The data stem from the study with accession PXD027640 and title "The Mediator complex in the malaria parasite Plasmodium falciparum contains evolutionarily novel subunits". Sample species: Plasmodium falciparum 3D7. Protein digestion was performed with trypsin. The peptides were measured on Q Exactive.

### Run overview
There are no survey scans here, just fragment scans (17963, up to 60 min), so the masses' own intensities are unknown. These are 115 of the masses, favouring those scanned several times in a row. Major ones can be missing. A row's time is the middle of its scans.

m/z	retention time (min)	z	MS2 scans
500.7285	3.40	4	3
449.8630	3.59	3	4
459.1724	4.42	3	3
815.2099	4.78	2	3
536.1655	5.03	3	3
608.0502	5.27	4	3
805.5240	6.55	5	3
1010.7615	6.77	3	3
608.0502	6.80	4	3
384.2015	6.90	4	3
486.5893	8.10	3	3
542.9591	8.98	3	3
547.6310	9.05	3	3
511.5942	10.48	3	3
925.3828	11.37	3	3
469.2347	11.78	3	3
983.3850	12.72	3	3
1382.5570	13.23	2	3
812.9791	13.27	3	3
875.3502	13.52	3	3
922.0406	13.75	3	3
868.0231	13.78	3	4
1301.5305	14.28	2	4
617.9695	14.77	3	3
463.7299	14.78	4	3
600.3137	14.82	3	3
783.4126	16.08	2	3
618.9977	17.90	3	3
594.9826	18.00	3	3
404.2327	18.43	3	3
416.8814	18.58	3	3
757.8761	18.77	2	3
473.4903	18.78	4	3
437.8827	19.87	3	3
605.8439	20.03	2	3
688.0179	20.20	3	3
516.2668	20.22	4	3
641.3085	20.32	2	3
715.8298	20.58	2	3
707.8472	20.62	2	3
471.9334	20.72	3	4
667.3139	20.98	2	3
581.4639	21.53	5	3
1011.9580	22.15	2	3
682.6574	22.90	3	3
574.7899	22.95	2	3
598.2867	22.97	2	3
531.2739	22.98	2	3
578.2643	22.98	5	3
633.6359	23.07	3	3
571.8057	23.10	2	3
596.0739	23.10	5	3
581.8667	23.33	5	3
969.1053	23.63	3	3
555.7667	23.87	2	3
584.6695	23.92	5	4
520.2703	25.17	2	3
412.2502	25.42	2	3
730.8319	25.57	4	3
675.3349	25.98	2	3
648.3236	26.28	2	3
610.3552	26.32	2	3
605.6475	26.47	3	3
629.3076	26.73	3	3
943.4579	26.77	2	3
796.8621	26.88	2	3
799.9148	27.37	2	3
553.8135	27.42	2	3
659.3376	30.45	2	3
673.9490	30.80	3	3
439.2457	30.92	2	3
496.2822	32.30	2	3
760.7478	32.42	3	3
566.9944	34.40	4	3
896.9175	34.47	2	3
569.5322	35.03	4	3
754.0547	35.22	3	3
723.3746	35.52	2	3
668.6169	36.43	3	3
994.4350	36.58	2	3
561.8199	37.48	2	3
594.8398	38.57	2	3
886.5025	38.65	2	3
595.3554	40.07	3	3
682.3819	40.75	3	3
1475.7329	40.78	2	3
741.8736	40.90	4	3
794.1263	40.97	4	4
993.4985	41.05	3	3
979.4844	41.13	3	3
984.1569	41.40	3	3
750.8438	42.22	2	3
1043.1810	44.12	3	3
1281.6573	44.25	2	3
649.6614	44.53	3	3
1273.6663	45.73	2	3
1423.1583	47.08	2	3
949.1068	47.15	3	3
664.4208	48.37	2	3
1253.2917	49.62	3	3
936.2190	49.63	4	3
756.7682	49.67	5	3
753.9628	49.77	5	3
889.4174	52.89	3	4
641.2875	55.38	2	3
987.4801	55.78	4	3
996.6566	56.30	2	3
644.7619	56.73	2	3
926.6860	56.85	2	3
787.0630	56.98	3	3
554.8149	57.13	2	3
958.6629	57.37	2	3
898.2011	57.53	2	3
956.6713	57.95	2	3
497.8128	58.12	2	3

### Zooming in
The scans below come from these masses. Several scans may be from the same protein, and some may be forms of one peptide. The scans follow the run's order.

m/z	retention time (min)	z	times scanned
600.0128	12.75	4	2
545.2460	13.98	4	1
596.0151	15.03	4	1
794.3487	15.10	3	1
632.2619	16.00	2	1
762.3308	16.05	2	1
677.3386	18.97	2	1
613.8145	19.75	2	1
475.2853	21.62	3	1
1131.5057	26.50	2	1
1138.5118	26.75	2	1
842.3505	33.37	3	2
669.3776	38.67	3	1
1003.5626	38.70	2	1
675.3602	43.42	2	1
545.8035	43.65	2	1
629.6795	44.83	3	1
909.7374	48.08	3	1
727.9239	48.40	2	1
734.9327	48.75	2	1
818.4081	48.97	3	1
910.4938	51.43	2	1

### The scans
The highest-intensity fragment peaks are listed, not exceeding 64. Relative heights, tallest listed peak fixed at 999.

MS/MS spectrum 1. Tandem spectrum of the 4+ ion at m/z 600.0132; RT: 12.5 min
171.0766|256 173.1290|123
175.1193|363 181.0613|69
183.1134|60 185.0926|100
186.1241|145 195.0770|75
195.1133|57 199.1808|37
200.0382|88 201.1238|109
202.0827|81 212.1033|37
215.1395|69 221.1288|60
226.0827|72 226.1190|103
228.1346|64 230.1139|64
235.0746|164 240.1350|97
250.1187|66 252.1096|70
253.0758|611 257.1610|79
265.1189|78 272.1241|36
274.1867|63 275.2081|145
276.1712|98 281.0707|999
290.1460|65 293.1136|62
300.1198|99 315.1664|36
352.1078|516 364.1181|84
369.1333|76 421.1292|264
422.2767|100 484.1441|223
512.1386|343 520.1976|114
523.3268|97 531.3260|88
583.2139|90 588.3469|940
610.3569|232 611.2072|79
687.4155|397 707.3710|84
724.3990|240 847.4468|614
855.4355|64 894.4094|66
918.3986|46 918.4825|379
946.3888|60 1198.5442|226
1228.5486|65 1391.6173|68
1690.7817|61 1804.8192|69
ID: SM[Oxidation]ETQNGGGKYEEDMNSTFKK, probable, 90%
Peak identities: b(2)-CH4SO at 171.08, y(6) at 724.40, y(5) at 610.36, b(2) at 235.07, y(2) at 275.21, y(3) at 422.28, b(3)-CH4SO at 300.12, y(4) at 523.33, b(3) at 364.12, y(6)-NH3 at 707.37, y(16) at 1804.82, y(11) at 1391.62, y(10) at 1228.55, y(7) at 855.44, y(15) at 1690.78

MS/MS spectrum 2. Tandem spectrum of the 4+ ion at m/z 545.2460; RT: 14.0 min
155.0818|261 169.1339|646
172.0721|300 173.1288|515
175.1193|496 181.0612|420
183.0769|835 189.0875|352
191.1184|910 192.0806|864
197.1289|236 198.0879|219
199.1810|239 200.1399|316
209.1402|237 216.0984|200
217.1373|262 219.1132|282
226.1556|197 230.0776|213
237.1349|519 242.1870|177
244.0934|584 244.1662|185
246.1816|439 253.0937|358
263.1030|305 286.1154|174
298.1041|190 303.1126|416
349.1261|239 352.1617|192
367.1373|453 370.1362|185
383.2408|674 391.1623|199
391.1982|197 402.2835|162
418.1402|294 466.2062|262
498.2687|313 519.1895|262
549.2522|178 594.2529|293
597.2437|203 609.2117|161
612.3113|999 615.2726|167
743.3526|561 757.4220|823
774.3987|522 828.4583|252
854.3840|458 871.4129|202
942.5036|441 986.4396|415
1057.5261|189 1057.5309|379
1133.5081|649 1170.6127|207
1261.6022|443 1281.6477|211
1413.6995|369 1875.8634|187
ID: C[Propionamide]QDTNGNIKFDQMNDHVK, favoured, 75%; something unlisted, outside chance, 25%
Peak identities: y(5) at 612.31, y(3) at 383.24, y(9) at 1133.51, y(6) at 743.35, y(7)-NH3 at 854.38, int NDH at 367.14, y(10) at 1261.60, y(2) at 246.18, b(2) at 303.11, y(8) at 986.44, y(4) at 498.27, b(3) at 418.14, int NDHV at 466.21, b(4) at 519.19, y(7) at 871.41, int FDQ at 391.16, int KFD at 391.20, int DHV at 352.16, y(16) at 1875.86, int NGN at 286.12

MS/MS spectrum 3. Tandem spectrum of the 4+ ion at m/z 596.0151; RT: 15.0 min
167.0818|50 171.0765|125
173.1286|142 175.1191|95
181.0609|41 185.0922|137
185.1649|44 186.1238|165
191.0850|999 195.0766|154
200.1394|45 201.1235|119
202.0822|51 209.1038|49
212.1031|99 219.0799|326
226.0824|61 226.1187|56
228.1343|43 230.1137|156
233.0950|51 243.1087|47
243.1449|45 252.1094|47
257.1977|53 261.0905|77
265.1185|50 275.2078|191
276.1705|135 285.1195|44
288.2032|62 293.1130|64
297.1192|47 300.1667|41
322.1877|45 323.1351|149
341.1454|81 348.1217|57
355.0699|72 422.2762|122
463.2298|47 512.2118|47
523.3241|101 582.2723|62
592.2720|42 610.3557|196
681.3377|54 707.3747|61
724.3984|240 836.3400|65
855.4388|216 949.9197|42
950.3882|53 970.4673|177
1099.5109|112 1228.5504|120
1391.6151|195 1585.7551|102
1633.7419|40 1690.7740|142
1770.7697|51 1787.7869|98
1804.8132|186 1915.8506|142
Relative to scan 1, this peptide measures about 15.99 Da lighter. Shared peaks include that scan's y(4), y(5), y(6), y(7), y(10), y(11), y(15) and y(16). Shifted by that mass: scan 1's b(2) to 219.08, b(3) to 348.12.
ID: SMETQNGGGKYEEDMNSTFKK, secure, 99%
Peak identities: a(2) at 191.09, b(2) at 219.08, y(6) at 724.40, y(7) at 855.44, y(5) at 610.36, y(11) at 1391.62, y(2) at 275.21, y(16) at 1804.81, y(8) at 970.47, int GK at 186.12, int TQ at 230.11, y(15) at 1690.77, y(17)-NH3 at 1915.85, int FK at 276.17, y(3) at 422.28, y(10) at 1228.55, y(9) at 1099.51, y(4) at 523.32, int TQ-H2O at 212.10, y(16)-NH3 at 1787.79, int ME at 261.09, int YE at 293.11, y(6)-NH3 at 707.37, b(3) at 348.12, y(2)-H2O at 257.20, int NS at 202.08, int ME-CO at 233.10, int YE-CO at 265.12, int QN at 243.11, int GGK at 243.14, int GGGK at 300.17, y(14) at 1633.74

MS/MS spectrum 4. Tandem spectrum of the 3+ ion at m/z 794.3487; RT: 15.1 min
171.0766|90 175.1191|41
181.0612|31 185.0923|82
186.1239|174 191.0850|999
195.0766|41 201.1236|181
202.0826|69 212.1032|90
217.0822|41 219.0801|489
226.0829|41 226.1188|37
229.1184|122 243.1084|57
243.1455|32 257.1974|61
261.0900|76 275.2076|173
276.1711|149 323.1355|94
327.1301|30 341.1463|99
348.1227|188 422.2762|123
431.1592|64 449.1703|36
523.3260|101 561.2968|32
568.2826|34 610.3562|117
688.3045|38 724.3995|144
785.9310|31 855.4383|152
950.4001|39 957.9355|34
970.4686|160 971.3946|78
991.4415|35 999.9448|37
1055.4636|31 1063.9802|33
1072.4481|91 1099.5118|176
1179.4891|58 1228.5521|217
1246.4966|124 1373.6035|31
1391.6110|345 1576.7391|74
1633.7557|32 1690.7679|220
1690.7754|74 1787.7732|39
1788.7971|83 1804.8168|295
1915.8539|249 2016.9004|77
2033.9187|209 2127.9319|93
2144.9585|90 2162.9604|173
The same neutral mass as scan 3, in a different charge state and at about the same time. The peaks in common include that scan's y(7), y(8), y(9), y(10), y(11), y(14), y(15) and y(16).
ID: SMETQNGGGKYEEDMNSTFKK, secure, 99%
Peak identities: a(2) at 191.09, b(2) at 219.08, y(11) at 1391.61, y(16) at 1804.82, y(17)-NH3 at 1915.85, y(10) at 1228.55, y(18) at 2033.92, b(3) at 348.12, y(9) at 1099.51, int GK at 186.12, y(2) at 275.21, y(19) at 2162.96, y(8) at 970.47, y(7) at 855.44, int FK at 276.17, y(6) at 724.40, y(3) at 422.28, y(5) at 610.36, y(4) at 523.33, y(19)-H2O at 2144.96, y(18)-NH3 at 2016.90, int ME at 261.09, y(13) at 1576.74, y(15) at 1690.78, int NS at 202.08, b(4)-H2O at 431.16, y(2)-H2O at 257.20, int QN at 243.11, b(4) at 449.17, y(17)-H2O²⁺ at 957.94, int GGK at 243.15, y(14) at 1633.76, y(11)-H2O at 1373.60

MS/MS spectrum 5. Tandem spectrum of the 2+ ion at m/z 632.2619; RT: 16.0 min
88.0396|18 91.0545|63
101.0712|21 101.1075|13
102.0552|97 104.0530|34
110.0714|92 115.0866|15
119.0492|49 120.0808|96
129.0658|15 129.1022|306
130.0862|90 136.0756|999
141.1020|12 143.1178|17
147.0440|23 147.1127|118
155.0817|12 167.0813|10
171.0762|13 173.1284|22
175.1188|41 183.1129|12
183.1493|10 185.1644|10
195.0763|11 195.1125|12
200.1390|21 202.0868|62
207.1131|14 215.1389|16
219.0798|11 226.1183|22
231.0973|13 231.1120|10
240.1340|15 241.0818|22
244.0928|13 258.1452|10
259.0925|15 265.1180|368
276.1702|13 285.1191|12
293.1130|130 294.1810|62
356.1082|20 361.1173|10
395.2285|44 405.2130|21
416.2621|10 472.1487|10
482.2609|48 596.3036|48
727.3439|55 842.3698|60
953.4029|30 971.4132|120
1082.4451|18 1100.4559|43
ID: YEEDMNSTFK, secure, 99%
Peak identities: Y immonium at 136.08, a(2) at 265.12, y(1)-H2O at 129.10, b(2) at 293.11, y(8) at 971.41, y(1) at 147.11, E immonium at 102.06, F immonium at 120.08, y(1)-NH3 at 130.09, y(2) at 294.18, y(7) at 842.37, y(6) at 727.34, y(4) at 482.26, y(5) at 596.30, y(3) at 395.23, y(9) at 1100.46, M immonium at 104.05, y(8)-H2O at 953.40, int EE-H2O at 241.08, D immonium at 88.04, y(9)-H2O at 1082.45, int EE at 259.09, int EE-CO at 231.10, y(2)-H2O at 276.17, K immonium at 101.11, int DMN at 361.12

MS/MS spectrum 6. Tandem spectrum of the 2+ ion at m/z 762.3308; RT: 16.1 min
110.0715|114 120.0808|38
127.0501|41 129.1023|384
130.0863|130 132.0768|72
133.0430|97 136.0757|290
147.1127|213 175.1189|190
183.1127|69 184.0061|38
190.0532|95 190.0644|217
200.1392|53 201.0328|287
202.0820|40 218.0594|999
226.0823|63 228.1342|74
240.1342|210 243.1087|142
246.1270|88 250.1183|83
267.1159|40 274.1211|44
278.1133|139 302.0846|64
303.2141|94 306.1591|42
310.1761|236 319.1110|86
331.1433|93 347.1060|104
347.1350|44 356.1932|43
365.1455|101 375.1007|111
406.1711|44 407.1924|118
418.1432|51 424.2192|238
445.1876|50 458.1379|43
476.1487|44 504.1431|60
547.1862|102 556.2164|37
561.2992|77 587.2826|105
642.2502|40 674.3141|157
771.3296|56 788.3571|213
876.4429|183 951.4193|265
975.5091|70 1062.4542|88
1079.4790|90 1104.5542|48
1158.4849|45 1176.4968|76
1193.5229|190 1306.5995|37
ID: GC[Carbamidomethyl]INQYNSYNYK, secure, 99%
Peak identities: b(2) at 218.06, y(1)-H2O at 129.10, Y immonium at 136.08, y(7) at 951.42, y(3) at 424.22, y(2) at 310.18, a(2) at 190.06, y(1) at 147.11, y(6) at 788.36, y(9) at 1193.52, y(5) at 674.31, int NQ at 243.11, int YN at 278.11, y(1)-NH3 at 130.09, y(3)-NH3 at 407.19, y(4) at 587.28, int YNS at 365.15, C(cam) immonium at 133.04, b(3) at 331.14, y(8) at 1079.48, int C[Carbamidomethyl]I-CO at 246.13, y(8)-NH3 at 1062.45, int YN-CO at 250.12, y(9)-NH3 at 1176.50, int IN at 228.13, y(6)-NH3 at 771.33, int IN-CO at 200.14, b(4) at 445.19, int NQY at 406.17, int C[Carbamidomethyl]I at 274.12, int YNS-H2O at 347.14, int INQ at 356.19, int NS at 202.08, y(10) at 1306.60, b(5)-NH3 at 556.22

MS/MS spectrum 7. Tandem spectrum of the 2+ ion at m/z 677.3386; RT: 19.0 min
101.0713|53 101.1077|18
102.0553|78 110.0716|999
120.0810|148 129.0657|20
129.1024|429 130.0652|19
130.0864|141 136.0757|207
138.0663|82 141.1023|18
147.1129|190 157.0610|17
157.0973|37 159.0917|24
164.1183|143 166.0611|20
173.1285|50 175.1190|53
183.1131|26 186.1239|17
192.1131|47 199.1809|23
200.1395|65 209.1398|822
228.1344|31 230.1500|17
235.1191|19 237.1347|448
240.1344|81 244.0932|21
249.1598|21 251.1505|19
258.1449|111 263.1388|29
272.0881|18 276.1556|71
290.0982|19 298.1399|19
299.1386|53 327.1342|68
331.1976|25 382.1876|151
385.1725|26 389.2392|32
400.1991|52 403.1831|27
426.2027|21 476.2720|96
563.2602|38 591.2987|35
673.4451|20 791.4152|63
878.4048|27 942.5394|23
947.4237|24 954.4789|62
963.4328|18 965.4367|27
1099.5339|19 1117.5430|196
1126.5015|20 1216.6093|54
ID: HVYYLSDSLEK, secure, 99%
Peak identities: H immonium at 110.07, a(2) at 209.14, b(2) at 237.13, y(1)-H2O at 129.10, Y immonium at 136.08, y(9) at 1117.54, y(1) at 147.11, y(1)-NH3 at 130.09, y(2)-H2O at 258.14, y(4) at 476.27, E immonium at 102.06, y(2) at 276.16, int YY at 327.13, y(7) at 791.42, y(8) at 954.48, y(10) at 1216.61, int YY-CO at 299.14, b(3) at 400.20, b(4) at 563.26, y(5) at 591.30, y(3) at 389.24, int VY at 263.14, int LSDS at 403.18, b(8) at 965.44, b(7) at 878.40, b(8)-H2O at 947.42, int VYY at 426.20, int SDS at 290.10, y(9)-H2O at 1099.53, int SDS-H2O at 272.09, K immonium at 101.11

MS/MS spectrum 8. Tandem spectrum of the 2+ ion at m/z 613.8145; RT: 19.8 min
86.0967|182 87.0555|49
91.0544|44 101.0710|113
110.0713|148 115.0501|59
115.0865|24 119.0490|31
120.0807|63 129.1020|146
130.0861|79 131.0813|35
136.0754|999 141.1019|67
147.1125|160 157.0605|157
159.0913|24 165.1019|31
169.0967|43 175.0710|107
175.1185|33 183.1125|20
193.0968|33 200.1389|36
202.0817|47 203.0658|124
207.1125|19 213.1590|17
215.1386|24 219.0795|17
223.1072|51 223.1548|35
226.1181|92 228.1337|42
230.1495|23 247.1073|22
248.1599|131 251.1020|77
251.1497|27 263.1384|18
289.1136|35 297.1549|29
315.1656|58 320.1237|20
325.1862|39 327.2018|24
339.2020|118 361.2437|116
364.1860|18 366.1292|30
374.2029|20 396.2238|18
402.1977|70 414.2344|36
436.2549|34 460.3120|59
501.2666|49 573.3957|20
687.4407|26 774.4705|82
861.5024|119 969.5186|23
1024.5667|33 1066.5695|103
ID: SDYSSNLVITK, secure, 99%
Peak identities: Y immonium at 136.08, L/I immonium at 86.10, y(1) at 147.11, y(1)-H2O at 129.10, y(2) at 248.16, b(2) at 203.07, y(8) at 861.50, y(3) at 361.24, a(2) at 175.07, y(7) at 774.47, y(1)-NH3 at 130.09, int YS at 251.10, int SSNL at 402.20, y(4) at 460.31, int SNL at 315.17, int YS-CO at 223.11, N immonium at 87.06, int SN at 202.08, int NL at 228.13, int NL-CO at 200.14, int SNLV at 414.23, int SSN at 289.11, y(9) at 1024.57, b(3) at 366.13, int SNL-H2O at 297.15, y(6) at 687.44, int NLV at 327.20, int IT at 215.14, y(2)-H2O at 230.15, y(5) at 573.40, int LV at 213.16

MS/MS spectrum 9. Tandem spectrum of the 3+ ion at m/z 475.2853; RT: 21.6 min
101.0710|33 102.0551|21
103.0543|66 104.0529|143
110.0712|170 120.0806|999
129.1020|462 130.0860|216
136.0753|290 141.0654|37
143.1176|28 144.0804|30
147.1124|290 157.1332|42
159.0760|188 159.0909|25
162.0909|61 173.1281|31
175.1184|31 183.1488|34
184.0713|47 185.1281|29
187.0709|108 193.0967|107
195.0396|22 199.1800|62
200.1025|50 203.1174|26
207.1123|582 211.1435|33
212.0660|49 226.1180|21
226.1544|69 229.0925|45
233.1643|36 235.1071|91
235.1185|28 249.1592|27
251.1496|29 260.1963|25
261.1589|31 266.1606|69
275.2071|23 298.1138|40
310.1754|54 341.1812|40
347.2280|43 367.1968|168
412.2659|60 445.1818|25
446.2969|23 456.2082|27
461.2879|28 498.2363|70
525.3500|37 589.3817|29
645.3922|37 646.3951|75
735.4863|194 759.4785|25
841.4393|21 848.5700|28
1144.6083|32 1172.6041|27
ID: NNSFIIPLIHKK, secure, 99%
Peak identities: F immonium at 120.08, y(1)-H2O at 129.10, y(1) at 147.11, y(1)-NH3 at 130.09, y(6) at 735.49, H immonium at 110.07, y(11)-H2O²⁺ at 646.40, y(3) at 412.27, b(2)-NH3 at 212.07, b(2) at 229.09, b(3)-H2O at 298.11, y(4) at 525.35, int PLIHK at 589.38, int PLIH at 461.29, y(7) at 848.57, b(4)-H2O at 445.18, y(2) at 275.21

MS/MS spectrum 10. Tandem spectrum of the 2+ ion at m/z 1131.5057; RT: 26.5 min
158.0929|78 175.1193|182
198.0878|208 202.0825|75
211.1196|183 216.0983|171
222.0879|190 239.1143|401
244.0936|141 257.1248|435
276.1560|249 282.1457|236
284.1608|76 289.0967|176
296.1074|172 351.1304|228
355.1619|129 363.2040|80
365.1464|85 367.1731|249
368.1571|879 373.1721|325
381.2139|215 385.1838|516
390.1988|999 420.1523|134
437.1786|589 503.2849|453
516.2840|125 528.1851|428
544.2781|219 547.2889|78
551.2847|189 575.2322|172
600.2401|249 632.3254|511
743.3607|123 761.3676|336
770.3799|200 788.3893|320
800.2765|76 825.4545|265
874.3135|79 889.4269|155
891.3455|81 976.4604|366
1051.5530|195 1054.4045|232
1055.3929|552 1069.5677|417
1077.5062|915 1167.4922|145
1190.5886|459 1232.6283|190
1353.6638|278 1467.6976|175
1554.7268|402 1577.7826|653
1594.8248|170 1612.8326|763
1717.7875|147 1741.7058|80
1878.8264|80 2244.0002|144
ID: QQQC[Carbamidomethyl]YSNYITSQEEINEK, secure, 99%
Peak identities: y(3) at 390.20, y(9) at 1077.51, b(3)-NH3 at 368.16, b(8)-NH3 at 1055.39, b(3) at 385.18, y(5) at 632.33, y(10) at 1190.59, y(4) at 503.28, b(2) at 257.12, b(4)-NH3 at 528.19, y(13) at 1554.73, b(2)-H2O at 239.11, y(8) at 976.46, y(6) at 761.37, y(3)-NH3 at 373.17, y(11) at 1353.66, b(3)-H2O at 367.17, y(2) at 276.16, b(8)-H2O at 1054.40, int SQ-H2O at 198.09, int QC[Carbamidomethyl] at 289.10, y(12) at 1467.70, int SQ at 216.10, y(7) at 889.43, y(14) at 1717.79, b(9)-H2O at 1167.49, int NE at 244.09, y(6)-H2O at 743.36, int YSN at 365.15, b(7)-H2O at 891.35, b(14)-H2O at 1741.71, int SN at 202.08

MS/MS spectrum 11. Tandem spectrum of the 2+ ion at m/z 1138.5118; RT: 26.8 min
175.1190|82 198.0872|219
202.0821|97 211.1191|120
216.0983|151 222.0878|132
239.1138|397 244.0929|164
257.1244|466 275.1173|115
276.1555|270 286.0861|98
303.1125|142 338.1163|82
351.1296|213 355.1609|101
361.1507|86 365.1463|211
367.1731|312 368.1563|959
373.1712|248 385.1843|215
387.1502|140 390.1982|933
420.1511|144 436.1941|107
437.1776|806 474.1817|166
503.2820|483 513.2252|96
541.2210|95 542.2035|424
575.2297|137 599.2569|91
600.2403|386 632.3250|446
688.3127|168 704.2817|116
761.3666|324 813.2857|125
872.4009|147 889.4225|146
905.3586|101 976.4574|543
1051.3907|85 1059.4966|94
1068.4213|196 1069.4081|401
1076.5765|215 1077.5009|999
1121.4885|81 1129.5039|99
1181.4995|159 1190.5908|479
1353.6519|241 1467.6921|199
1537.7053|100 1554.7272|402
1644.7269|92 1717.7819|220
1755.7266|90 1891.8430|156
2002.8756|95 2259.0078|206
Relative to scan 10, the neutral mass is about 14.01 Da heavier. Shared peaks include scan 10's y(7), y(8), y(9), y(10), y(11), y(12), y(13) and y(14).
ID: QQQC[Propionamide]YSNYITSQEEINEK, probable, 90%
Peak identities: y(9) at 1077.50, b(3)-NH3 at 368.16, y(3) at 390.20, y(8) at 976.46, y(4) at 503.28, y(10) at 1190.59, b(2) at 257.12, y(5) at 632.33, b(4)-NH3 at 542.20, y(13) at 1554.73, b(8)-NH3 at 1069.41, b(2)-H2O at 239.11, y(6) at 761.37, b(3)-H2O at 367.17, y(2) at 276.16, y(3)-NH3 at 373.17, y(11) at 1353.65, y(14) at 1717.78, int SQ-H2O at 198.09, b(3) at 385.18, int YSN at 365.15, y(12) at 1467.69, b(8)-H2O at 1068.42, int SQEE at 474.18, int NE at 244.09, b(9)-H2O at 1181.50, y(15) at 1891.84, int SQ at 216.10, y(7)-NH3 at 872.40, y(7) at 889.42, int QC[Propionamide] at 303.11, int QEE at 387.15, b(5)-H2O at 704.28, int QC[Propionamide]-CO at 275.12, b(7)-H2O at 905.36, y(13)-NH3 at 1537.71, precursor-H2O²⁺ at 1129.50, int SN at 202.08, b(4)-H2O at 541.22, y(16)-NH3 at 2002.88, y(9)-H2O at 1059.50, b(14)-H2O at 1755.73, int C[Propionamide]Y at 338.12

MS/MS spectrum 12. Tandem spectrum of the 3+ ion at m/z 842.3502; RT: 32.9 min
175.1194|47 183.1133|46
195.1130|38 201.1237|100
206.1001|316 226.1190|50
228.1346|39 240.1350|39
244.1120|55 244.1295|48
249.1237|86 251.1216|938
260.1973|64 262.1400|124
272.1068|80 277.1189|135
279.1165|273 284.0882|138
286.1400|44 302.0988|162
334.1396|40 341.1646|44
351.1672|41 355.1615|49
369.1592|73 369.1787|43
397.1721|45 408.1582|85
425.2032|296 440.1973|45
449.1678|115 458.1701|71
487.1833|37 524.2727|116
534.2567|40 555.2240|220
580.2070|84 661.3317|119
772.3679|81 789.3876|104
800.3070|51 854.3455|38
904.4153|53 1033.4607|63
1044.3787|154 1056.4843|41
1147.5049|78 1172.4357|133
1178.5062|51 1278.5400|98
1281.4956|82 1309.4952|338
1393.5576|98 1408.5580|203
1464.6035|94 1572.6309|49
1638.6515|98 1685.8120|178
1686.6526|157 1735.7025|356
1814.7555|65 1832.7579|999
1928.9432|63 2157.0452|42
ID: MFEGDLPPC[Propionamide]ADMNEDQHVYDK, probable, 90%
Peak identities: y(15) at 1832.76, a(2) at 251.12, y(14) at 1735.70, y(3) at 425.20, b(2) at 279.12, int PPC[Propionamide]AD at 555.22, int EGD at 302.10, int EGD-H2O at 284.09, int FE at 277.12, y(2) at 262.14, y(5) at 661.33, y(4) at 524.27, int FEGD at 449.17, y(6) at 789.39, y(13) at 1638.65, y(10) at 1278.54, y(11) at 1393.56, y(12) at 1464.60, int FE-CO at 249.12, b(3) at 408.16, b(5) at 580.21, y(6)-NH3 at 772.37, int PC[Propionamide] at 272.11, y(9) at 1147.50, int PPC[Propionamide] at 369.16, int PC[Propionamide]AD at 458.17, y(15)-H2O at 1814.76, y(8) at 1033.46, int PC[Propionamide]-CO at 244.11, y(7) at 904.42, y(2)-H2O at 244.13, int PPC[Propionamide]A at 440.20, int GDL at 286.14, int FEG at 334.14, int PP at 195.11

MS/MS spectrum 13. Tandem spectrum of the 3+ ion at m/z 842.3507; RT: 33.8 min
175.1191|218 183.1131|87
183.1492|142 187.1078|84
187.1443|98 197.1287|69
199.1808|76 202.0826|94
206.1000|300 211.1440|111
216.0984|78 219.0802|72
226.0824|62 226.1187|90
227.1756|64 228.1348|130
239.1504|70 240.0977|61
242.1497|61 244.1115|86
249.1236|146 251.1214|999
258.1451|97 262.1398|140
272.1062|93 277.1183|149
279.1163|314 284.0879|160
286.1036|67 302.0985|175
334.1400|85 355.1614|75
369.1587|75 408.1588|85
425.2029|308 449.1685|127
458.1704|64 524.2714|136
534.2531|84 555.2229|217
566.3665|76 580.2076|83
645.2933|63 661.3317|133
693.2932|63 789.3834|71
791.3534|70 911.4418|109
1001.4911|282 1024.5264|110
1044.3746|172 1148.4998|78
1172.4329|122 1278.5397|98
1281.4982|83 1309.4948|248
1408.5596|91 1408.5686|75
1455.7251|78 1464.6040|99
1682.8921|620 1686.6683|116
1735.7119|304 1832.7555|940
The same precursor as scan 12. Recurring here: scan 12's y(3), y(4), y(5), y(6), y(10), y(12), y(14) and y(15).
ID: MFEGDLPPC[Propionamide]ADMNEDQHVYDK, favoured, 70%; something unlisted, outside chance, 30%
Peak identities: a(2) at 251.12, y(15) at 1832.76, b(2) at 279.12, y(3) at 425.20, y(14) at 1735.71, int PPC[Propionamide]AD at 555.22, int EGD at 302.10, int EGD-H2O at 284.09, y(2) at 262.14, y(4) at 524.27, y(5) at 661.33, int FEGD at 449.17, y(12) at 1464.60, y(10) at 1278.54, int FEG at 334.14, b(3) at 408.16, b(5) at 580.21, int PPC[Propionamide] at 369.16, y(6) at 789.38, int PC[Propionamide]AD at 458.17, b(6) at 693.29

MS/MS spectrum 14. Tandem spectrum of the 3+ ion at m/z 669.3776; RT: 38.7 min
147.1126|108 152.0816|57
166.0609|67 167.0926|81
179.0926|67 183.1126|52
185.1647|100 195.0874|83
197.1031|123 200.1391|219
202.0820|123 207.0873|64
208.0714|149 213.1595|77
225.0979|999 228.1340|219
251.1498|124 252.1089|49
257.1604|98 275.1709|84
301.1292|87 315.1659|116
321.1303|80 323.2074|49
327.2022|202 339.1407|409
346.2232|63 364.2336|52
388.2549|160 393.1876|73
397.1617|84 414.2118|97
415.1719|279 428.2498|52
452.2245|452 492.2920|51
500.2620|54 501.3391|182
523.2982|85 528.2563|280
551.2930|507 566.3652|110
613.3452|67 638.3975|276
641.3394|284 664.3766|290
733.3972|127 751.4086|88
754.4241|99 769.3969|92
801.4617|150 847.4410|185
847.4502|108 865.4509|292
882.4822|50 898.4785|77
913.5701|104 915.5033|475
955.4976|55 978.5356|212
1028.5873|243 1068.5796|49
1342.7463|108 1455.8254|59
ID: SHNLVLSNLINYHLLQK, secure, 99%
Peak identities: b(2) at 225.10, b(5) at 551.29, y(7) at 915.50, b(4) at 452.22, b(3) at 339.14, b(8) at 865.45, b(6) at 664.38, int INYH at 528.26, int NYH at 415.17, y(5) at 638.40, y(8) at 1028.59, int NL at 228.13, int NL-CO at 200.14, b(9) at 978.54, int NLV at 327.20, b(8)-H2O at 847.44, y(4) at 501.34, y(3) at 388.25, y(6) at 801.46, b(7)-H2O at 733.40, int HL at 251.15, int SN at 202.08, a(2) at 197.10, int LSN at 315.17, y(1) at 147.11, y(11) at 1342.75, int LV-CO at 185.16, y(2)-H2O at 257.16, int YHL at 414.21, b(7) at 751.41, int YH at 301.13, a(5) at 523.30, y(2) at 275.17, b(3)-H2O at 321.13, int LV at 213.16, y(7)-NH3 at 898.48, b(2)-H2O at 207.09, y(12) at 1455.83, int LSNL at 428.25, int HLL at 364.23, int HLLQ at 492.29, int HN at 252.11

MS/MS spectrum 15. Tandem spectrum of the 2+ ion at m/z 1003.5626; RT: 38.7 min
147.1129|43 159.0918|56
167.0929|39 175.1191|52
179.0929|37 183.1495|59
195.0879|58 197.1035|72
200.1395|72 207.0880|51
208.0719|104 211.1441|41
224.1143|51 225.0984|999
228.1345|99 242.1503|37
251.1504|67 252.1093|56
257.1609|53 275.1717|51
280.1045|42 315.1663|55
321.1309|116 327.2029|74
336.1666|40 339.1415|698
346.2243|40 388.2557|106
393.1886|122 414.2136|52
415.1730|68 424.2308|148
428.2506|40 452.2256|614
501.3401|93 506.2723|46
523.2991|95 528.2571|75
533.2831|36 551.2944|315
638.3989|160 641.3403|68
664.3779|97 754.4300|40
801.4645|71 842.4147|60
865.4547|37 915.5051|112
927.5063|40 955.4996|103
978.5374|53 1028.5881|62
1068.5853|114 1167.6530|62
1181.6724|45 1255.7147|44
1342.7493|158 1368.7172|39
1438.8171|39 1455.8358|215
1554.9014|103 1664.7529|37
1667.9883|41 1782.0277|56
Same neutral mass as scan 14, in a different charge state and at about the same time. The peaks in common include that scan's y(3), y(4), y(5), y(6), y(7), y(8), y(11) and y(12).
ID: SHNLVLSNLINYHLLQK, secure, 99%
Peak identities: b(2) at 225.10, b(3) at 339.14, b(4) at 452.23, b(5) at 551.29, y(12) at 1455.84, y(5) at 638.40, y(11) at 1342.75, a(4) at 424.23, b(3)-H2O at 321.13, y(7) at 915.51, y(3) at 388.26, y(13) at 1554.90, int NL at 228.13, b(6) at 664.38, a(5) at 523.30, y(4) at 501.34, int INYH at 528.26, int NLV at 327.20, a(2) at 197.10, int NL-CO at 200.14, y(6) at 801.46, int NYH at 415.17, int HL at 251.15, y(8) at 1028.59, int HN at 252.11, y(15) at 1782.03, int LSN at 315.17, y(2)-H2O at 257.16, b(9) at 978.54, int YHL at 414.21, int HN-CO at 224.11, b(2)-H2O at 207.09, y(2) at 275.17, y(10) at 1255.71, y(1) at 147.11, y(14) at 1667.99, int LSNL at 428.25, y(12)-NH3 at 1438.82, b(12) at 1368.72, int LQ at 242.15, b(8) at 865.45, b(5)-H2O at 533.28

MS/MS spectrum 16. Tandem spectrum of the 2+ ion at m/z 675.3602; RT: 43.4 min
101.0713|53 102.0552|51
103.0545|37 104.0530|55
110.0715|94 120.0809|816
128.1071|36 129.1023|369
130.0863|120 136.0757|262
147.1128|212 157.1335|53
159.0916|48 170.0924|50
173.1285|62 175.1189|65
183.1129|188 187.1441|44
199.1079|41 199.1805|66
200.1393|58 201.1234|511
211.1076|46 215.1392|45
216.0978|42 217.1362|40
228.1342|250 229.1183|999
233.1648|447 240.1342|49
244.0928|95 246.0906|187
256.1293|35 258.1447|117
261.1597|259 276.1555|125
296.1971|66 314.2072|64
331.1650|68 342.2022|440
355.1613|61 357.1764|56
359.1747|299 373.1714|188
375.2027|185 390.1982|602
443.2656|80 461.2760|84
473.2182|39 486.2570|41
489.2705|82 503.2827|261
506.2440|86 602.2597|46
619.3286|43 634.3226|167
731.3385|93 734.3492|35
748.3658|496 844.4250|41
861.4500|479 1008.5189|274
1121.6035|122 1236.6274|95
ID: IDLFINMINEK, secure, 99%
Peak identities: b(2) at 229.12, F immonium at 120.08, y(3) at 390.20, a(2) at 201.12, y(6) at 748.37, y(7) at 861.45, int LF-CO at 233.16, b(3) at 342.20, y(1)-H2O at 129.10, int INM at 359.17, y(8) at 1008.52, y(4) at 503.28, int LF at 261.16, int IN at 228.13, y(1) at 147.11, y(3)-NH3 at 373.17, int NM at 246.09, int FIN at 375.20, y(5) at 634.32, y(2) at 276.16, y(9) at 1121.60, y(1)-NH3 at 130.09, y(2)-H2O at 258.14, y(10) at 1236.63, int NE at 244.09, y(6)-NH3 at 731.34, int FINM at 506.24, a(4) at 461.28, b(4) at 489.27, a(3) at 314.21, int IN-CO at 200.14, int INE at 357.18, M immonium at 104.05, E immonium at 102.06, b(2)-H2O at 211.11, int NE-CO at 216.10, y(4)-NH3 at 486.26, y(7)-NH3 at 844.43, int NMIN at 473.22

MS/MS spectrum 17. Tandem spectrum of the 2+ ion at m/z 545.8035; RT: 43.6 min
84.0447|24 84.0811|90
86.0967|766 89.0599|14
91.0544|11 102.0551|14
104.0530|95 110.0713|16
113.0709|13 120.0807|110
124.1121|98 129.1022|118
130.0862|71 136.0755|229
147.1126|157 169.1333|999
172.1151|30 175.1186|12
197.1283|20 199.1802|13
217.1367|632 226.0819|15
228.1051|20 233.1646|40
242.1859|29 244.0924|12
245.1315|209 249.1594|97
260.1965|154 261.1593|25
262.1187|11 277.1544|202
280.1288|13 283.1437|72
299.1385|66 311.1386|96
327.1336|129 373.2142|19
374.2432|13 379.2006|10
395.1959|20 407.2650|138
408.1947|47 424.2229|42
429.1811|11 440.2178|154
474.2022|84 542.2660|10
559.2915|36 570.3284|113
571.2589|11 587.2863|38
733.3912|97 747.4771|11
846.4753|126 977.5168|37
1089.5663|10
ID: LMLYYFLK, secure, 99%
Peak identities: L/I immonium at 86.10, a(2) at 217.14, Y immonium at 136.08, b(2) at 245.13, y(4)-NH3²⁺ at 277.15, y(1) at 147.11, int LYY at 440.22, y(2) at 260.20, y(3) at 407.27, int YY at 327.13, y(6) at 846.48, y(1)-H2O at 129.10, y(4) at 570.33, F immonium at 120.08, y(5) at 733.39, int YF at 311.14, M immonium at 104.05, K-NH3 immonium at 84.08, int YYF at 474.20, int YF-CO at 283.14, y(1)-NH3 at 130.09, int YY-CO at 299.14, int MLY at 408.19, int YFL at 424.22, int FL-CO at 233.16, int LYYF at 587.29, y(7) at 977.52, y(2)-H2O at 242.19, int FL at 261.16, int MLYY at 571.26

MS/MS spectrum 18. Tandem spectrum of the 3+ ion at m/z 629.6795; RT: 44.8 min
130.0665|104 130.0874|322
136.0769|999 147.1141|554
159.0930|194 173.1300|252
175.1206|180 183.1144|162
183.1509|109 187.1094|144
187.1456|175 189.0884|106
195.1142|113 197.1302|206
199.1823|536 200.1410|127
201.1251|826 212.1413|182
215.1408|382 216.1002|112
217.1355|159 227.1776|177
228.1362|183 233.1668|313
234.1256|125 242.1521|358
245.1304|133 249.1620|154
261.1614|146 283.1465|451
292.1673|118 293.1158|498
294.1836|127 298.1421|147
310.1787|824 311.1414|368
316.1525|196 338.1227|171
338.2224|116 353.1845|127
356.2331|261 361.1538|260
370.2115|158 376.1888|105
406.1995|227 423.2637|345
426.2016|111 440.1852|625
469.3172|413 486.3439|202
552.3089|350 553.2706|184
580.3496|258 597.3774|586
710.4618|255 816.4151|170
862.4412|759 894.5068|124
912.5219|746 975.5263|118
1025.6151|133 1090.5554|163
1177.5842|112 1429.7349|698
ID: KVQLQLSDIFYEIYK, secure, 99%
Peak identities: Y immonium at 136.08, int LS at 201.13, y(2) at 310.18, y(6) at 862.44, b(8) at 912.52, int FYE at 440.19, b(5) at 597.38, y(1) at 147.11, int YE at 293.12, int FY-CO at 283.15, b(4) at 469.32, int FY at 311.14, int QL at 242.15, y(4) at 552.31, y(3) at 423.26, y(1)-NH3 at 130.09, int IF-CO at 233.17, b(3) at 356.23, b(5)-NH3 at 580.35, b(6) at 710.46, int LS-CO at 173.13, int YEI at 406.20, int LSD at 316.15, int IFYE at 553.27, int VQ at 228.14, y(8) at 1090.56, int LS-H2O at 183.11, int QLQ at 370.21, int LSD-H2O at 298.14, int IF at 261.16, b(9) at 1025.62, int VQ-CO at 200.14, b(8)-H2O at 894.51, y(7) at 975.53, y(2)-H2O at 292.17, b(3)-H2O at 338.22, y(9) at 1177.58, int DIF at 376.19

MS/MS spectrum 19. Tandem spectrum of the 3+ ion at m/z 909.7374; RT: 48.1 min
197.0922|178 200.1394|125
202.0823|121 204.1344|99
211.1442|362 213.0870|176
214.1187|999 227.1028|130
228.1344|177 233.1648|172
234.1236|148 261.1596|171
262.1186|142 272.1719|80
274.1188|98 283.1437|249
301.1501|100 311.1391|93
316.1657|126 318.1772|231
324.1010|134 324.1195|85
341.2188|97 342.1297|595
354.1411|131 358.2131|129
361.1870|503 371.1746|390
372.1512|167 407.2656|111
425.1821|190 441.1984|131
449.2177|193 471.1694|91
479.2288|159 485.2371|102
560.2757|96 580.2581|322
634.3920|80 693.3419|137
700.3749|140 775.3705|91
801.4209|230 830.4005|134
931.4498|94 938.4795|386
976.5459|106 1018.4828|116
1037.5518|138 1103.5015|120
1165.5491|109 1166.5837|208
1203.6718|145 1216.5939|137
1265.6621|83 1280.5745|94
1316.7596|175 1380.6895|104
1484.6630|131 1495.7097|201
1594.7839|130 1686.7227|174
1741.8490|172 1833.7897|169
ID: VNFYC[Carbamidomethyl]PLFSDGFDFSTHIMMNGK, secure, 99%
Peak identities: b(2) at 214.12, b(3) at 361.19, int C[Carbamidomethyl]PL at 371.17, y(5) at 580.26, y(3) at 318.18, y(4) at 449.22, int NFY at 425.18, b(2)-NH3 at 197.09, y(15) at 1686.72, y(16) at 1833.79, y(6) at 693.34, y(7) at 830.40, y(13) at 1484.66, int PLF at 358.21, y(9) at 1018.48, y(10) at 1165.55, y(3)-NH3 at 301.15, y(2) at 204.13, int PLFSD at 560.28, y(8) at 931.45, y(11) at 1280.57, int FYC[Carbamidomethyl] at 471.17

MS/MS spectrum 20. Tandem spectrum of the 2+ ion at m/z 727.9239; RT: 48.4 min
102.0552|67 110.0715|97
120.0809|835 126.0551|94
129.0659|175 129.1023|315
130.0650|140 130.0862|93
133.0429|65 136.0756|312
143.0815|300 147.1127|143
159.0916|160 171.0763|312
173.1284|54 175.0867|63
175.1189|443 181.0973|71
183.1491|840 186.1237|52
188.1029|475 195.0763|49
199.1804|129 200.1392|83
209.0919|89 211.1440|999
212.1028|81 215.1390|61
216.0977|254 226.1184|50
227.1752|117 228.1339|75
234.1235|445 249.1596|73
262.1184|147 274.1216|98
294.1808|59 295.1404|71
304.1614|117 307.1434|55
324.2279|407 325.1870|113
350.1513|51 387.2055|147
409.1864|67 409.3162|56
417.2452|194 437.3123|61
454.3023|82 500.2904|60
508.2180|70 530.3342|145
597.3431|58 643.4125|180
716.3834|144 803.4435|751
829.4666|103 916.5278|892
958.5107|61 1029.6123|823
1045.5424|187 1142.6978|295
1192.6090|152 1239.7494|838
ID: NTPLLLC[Carbamidomethyl]LLIER, secure, 99%
Peak identities: y(7) at 916.53, y(10) at 1239.75, y(8) at 1029.61, y(6) at 803.44, a(2) at 188.10, y(1) at 175.12, int PLL at 324.23, y(9) at 1142.70, b(2) at 216.10, y(3) at 417.25, y(5) at 643.41, int LLC[Carbamidomethyl] at 387.21, y(4) at 530.33, y(2) at 304.16, b(3)-H2O at 295.14, E immonium at 102.06, C(cam) immonium at 133.04, int PLLL at 437.31, int LLLC[Carbamidomethyl] at 500.29, int PLLLC[Carbamidomethyl] at 597.34
Likely co-fragmented peptide: NFFSELWQNIR (2+), giving b(2) at 262.12, b(3) at 409.19, y(5) at 716.38, y(6) at 829.47, y(7) at 958.51, y(8) at 1045.54, y(9) at 1192.61

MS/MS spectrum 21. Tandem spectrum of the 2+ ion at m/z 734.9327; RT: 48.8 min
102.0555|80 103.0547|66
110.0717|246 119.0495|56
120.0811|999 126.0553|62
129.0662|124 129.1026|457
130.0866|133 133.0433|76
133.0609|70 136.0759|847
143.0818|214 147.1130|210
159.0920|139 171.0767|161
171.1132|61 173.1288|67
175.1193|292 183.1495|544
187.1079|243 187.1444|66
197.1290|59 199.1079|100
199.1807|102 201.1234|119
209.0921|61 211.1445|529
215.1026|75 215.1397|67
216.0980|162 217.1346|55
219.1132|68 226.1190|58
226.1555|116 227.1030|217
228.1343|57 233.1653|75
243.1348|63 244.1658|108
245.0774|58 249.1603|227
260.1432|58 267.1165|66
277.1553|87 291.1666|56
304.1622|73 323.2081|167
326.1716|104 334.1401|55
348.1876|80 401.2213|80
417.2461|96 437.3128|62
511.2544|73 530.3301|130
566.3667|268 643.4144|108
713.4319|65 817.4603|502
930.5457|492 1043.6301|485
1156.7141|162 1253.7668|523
Relative to scan 20, the neutral mass is about 14.02 Da heavier. The peaks in common include that scan's b(2), y(1), y(2), y(3), y(4) and y(5). Moved by the same mass: scan 20's y(6) to 817.46, y(7) to 930.55, y(8) to 1043.63, y(9) to 1156.71, y(10) to 1253.77.
ID: NTPLLLC[Propionamide]LLIER, probable, 90%
Peak identities: y(10) at 1253.77, y(6) at 817.46, y(7) at 930.55, y(8) at 1043.63, y(1) at 175.12, b(2) at 216.10, y(9) at 1156.71, y(4) at 530.33, y(5) at 643.41, y(3) at 417.25, E immonium at 102.06, int LLC[Propionamide] at 401.22, y(2) at 304.16, int PLLL at 437.31

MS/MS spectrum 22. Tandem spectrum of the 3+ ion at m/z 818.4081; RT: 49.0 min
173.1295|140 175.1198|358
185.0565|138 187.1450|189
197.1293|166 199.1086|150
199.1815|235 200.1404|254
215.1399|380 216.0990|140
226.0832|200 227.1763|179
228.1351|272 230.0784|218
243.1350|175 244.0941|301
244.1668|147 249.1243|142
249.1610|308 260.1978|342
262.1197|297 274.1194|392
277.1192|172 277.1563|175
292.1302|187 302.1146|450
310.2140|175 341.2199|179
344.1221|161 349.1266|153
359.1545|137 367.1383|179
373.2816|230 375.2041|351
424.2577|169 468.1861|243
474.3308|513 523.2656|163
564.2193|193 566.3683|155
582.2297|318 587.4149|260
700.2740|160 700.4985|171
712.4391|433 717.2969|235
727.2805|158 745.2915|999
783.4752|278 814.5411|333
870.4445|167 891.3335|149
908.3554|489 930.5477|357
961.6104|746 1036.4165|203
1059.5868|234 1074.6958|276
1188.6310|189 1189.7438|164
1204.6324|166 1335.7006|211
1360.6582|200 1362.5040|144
ID: NDHTNYYQNNN[Deamidated]IFNLLTLIK, uncertain, 45%; NDHTNYYQN[Deamidated]NNIFNLLTLIK, outside chance, 25%; NDHTNYYQNN[Deamidated]NIFNLLTLIK, outside chance, 20%
Peak identities for the leading candidate: b(6) at 745.29, y(8) at 961.61, y(4) at 474.33, b(7) at 908.36, int LT at 215.14, int IFN at 375.20, y(2) at 260.20, y(7) at 814.54, b(5) at 582.23, int FN at 262.12, y(9) at 1074.70, int NL at 228.14, y(5) at 587.41, int NL-CO at 200.14, b(4) at 468.19, int LL-CO at 199.18, a(6) at 717.30, y(3) at 373.28, b(2) at 230.08, b(8) at 1036.42, b(4)-NH3²⁺ at 226.08, b(5)-H2O at 564.22, y(3)²⁺ at 187.15, int YQ at 292.13, int NLL at 341.22, b(3) at 367.14, int LL at 227.18, y(6) at 700.50, int LT-H2O at 197.13, int NNN[Deamidated] at 344.12, b(6)-H2O at 727.28, b(3)-H2O at 349.13, b(7)-NH3 at 891.33, b(11)-NH3 at 1362.50, int TN at 216.10

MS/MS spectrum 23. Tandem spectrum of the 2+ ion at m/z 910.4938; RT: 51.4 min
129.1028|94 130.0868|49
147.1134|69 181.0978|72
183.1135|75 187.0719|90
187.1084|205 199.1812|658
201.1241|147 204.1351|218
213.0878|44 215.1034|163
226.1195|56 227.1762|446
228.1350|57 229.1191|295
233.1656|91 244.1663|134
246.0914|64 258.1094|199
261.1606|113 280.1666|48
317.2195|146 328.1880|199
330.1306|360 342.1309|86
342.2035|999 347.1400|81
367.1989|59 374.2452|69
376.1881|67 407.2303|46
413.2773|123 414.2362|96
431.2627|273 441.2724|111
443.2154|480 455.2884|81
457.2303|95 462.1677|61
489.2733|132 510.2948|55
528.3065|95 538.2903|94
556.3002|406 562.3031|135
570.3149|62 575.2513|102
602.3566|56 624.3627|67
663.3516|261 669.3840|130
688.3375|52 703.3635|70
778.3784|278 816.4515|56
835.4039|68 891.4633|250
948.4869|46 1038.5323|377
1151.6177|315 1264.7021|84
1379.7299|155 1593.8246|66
ID: ILDVDILFLDTMNLGK, secure, 99%
Peak identities: b(3) at 342.20, a(2) at 199.18, int LDVD at 443.22, b(2) at 227.18, b(5) at 556.30, y(9) at 1038.53, int DVD at 330.13, y(10) at 1151.62, int LD at 229.12, y(7) at 778.38, y(4) at 431.26, y(6) at 663.35, y(8) at 891.46, y(2) at 204.14, y(2)-NH3 at 187.11, int LDV at 328.19, int DV at 215.10, y(12) at 1379.73, int LD-CO at 201.12, y(3) at 317.22, y(5) at 562.30, int DILF at 489.27, b(6) at 669.38, a(4) at 413.28, int LF at 261.16, b(4) at 441.27, y(4)-NH3 at 414.24, a(5) at 528.31, y(1)-H2O at 129.10, b(5)-H2O at 538.29, int LF-CO at 233.17, y(11) at 1264.70, int TMN at 347.14, int ILF at 374.25, y(1) at 147.11, int FLD at 376.19, y(14) at 1593.82, int MN at 246.09, int DTMN at 462.17, int NL at 228.14, y(1)-NH3 at 130.09

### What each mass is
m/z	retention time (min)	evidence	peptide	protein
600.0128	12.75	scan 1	SM[Oxidation]ETQNGGGKYEEDMNSTFKK	cg2
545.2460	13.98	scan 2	C[Propionamide]QDTNGNIKFDQMNDHVK (uncertain)	cg2, if the peptide is right
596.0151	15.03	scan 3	SMETQNGGGKYEEDMNSTFKK	cg2
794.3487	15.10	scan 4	SMETQNGGGKYEEDMNSTFKK	cg2
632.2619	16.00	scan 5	YEEDMNSTFK	cg2
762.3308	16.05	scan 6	GC[Carbamidomethyl]INQYNSYNYK	cg2
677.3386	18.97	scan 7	HVYYLSDSLEK	cg2
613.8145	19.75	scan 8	SDYSSNLVITK	cg2
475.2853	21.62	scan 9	NNSFIIPLIHKK	cg2
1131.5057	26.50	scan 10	QQQC[Carbamidomethyl]YSNYITSQEEINEK	cg2
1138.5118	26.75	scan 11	QQQC[Propionamide]YSNYITSQEEINEK	cg2
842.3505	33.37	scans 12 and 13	MFEGDLPPC[Propionamide]ADMNEDQHVYDK	cg2
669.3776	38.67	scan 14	SHNLVLSNLINYHLLQK	cg2
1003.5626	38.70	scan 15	SHNLVLSNLINYHLLQK	cg2
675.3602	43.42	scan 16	IDLFINMINEK	cg2
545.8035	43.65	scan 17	LMLYYFLK	cg2
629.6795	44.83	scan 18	KVQLQLSDIFYEIYK	cg2
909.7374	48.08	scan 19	VNFYC[Carbamidomethyl]PLFSDGFDFSTHIMMNGK	cg2
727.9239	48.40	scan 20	NTPLLLC[Carbamidomethyl]LLIER	cg2
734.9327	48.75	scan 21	NTPLLLC[Propionamide]LLIER	cg2
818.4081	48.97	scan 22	NDHTNYYQNNN[Deamidated]IFNLLTLIK (uncertain)	cg2
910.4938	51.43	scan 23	ILDVDILFLDTMNLGK	cg2

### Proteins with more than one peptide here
- Scans 1, 3, 4, 5, 6, 7, 8, 9, 10, 11, 12, 14, 15, 16, 17, 18, 19, 20, 21, 22 and 23: 16 peptides of Mediator of RNA polymerase II transcription subunit 14 (cg2, O15801). These scans cover residues 218-268, 284-304, 459-473, 489-500, 677-687, 737-756, 776-786, 861-868, 870-880, 1026-1037, 1056-1088 and 1122-1144 of its 2742 residues. Scans 2 and 13 may belong here too.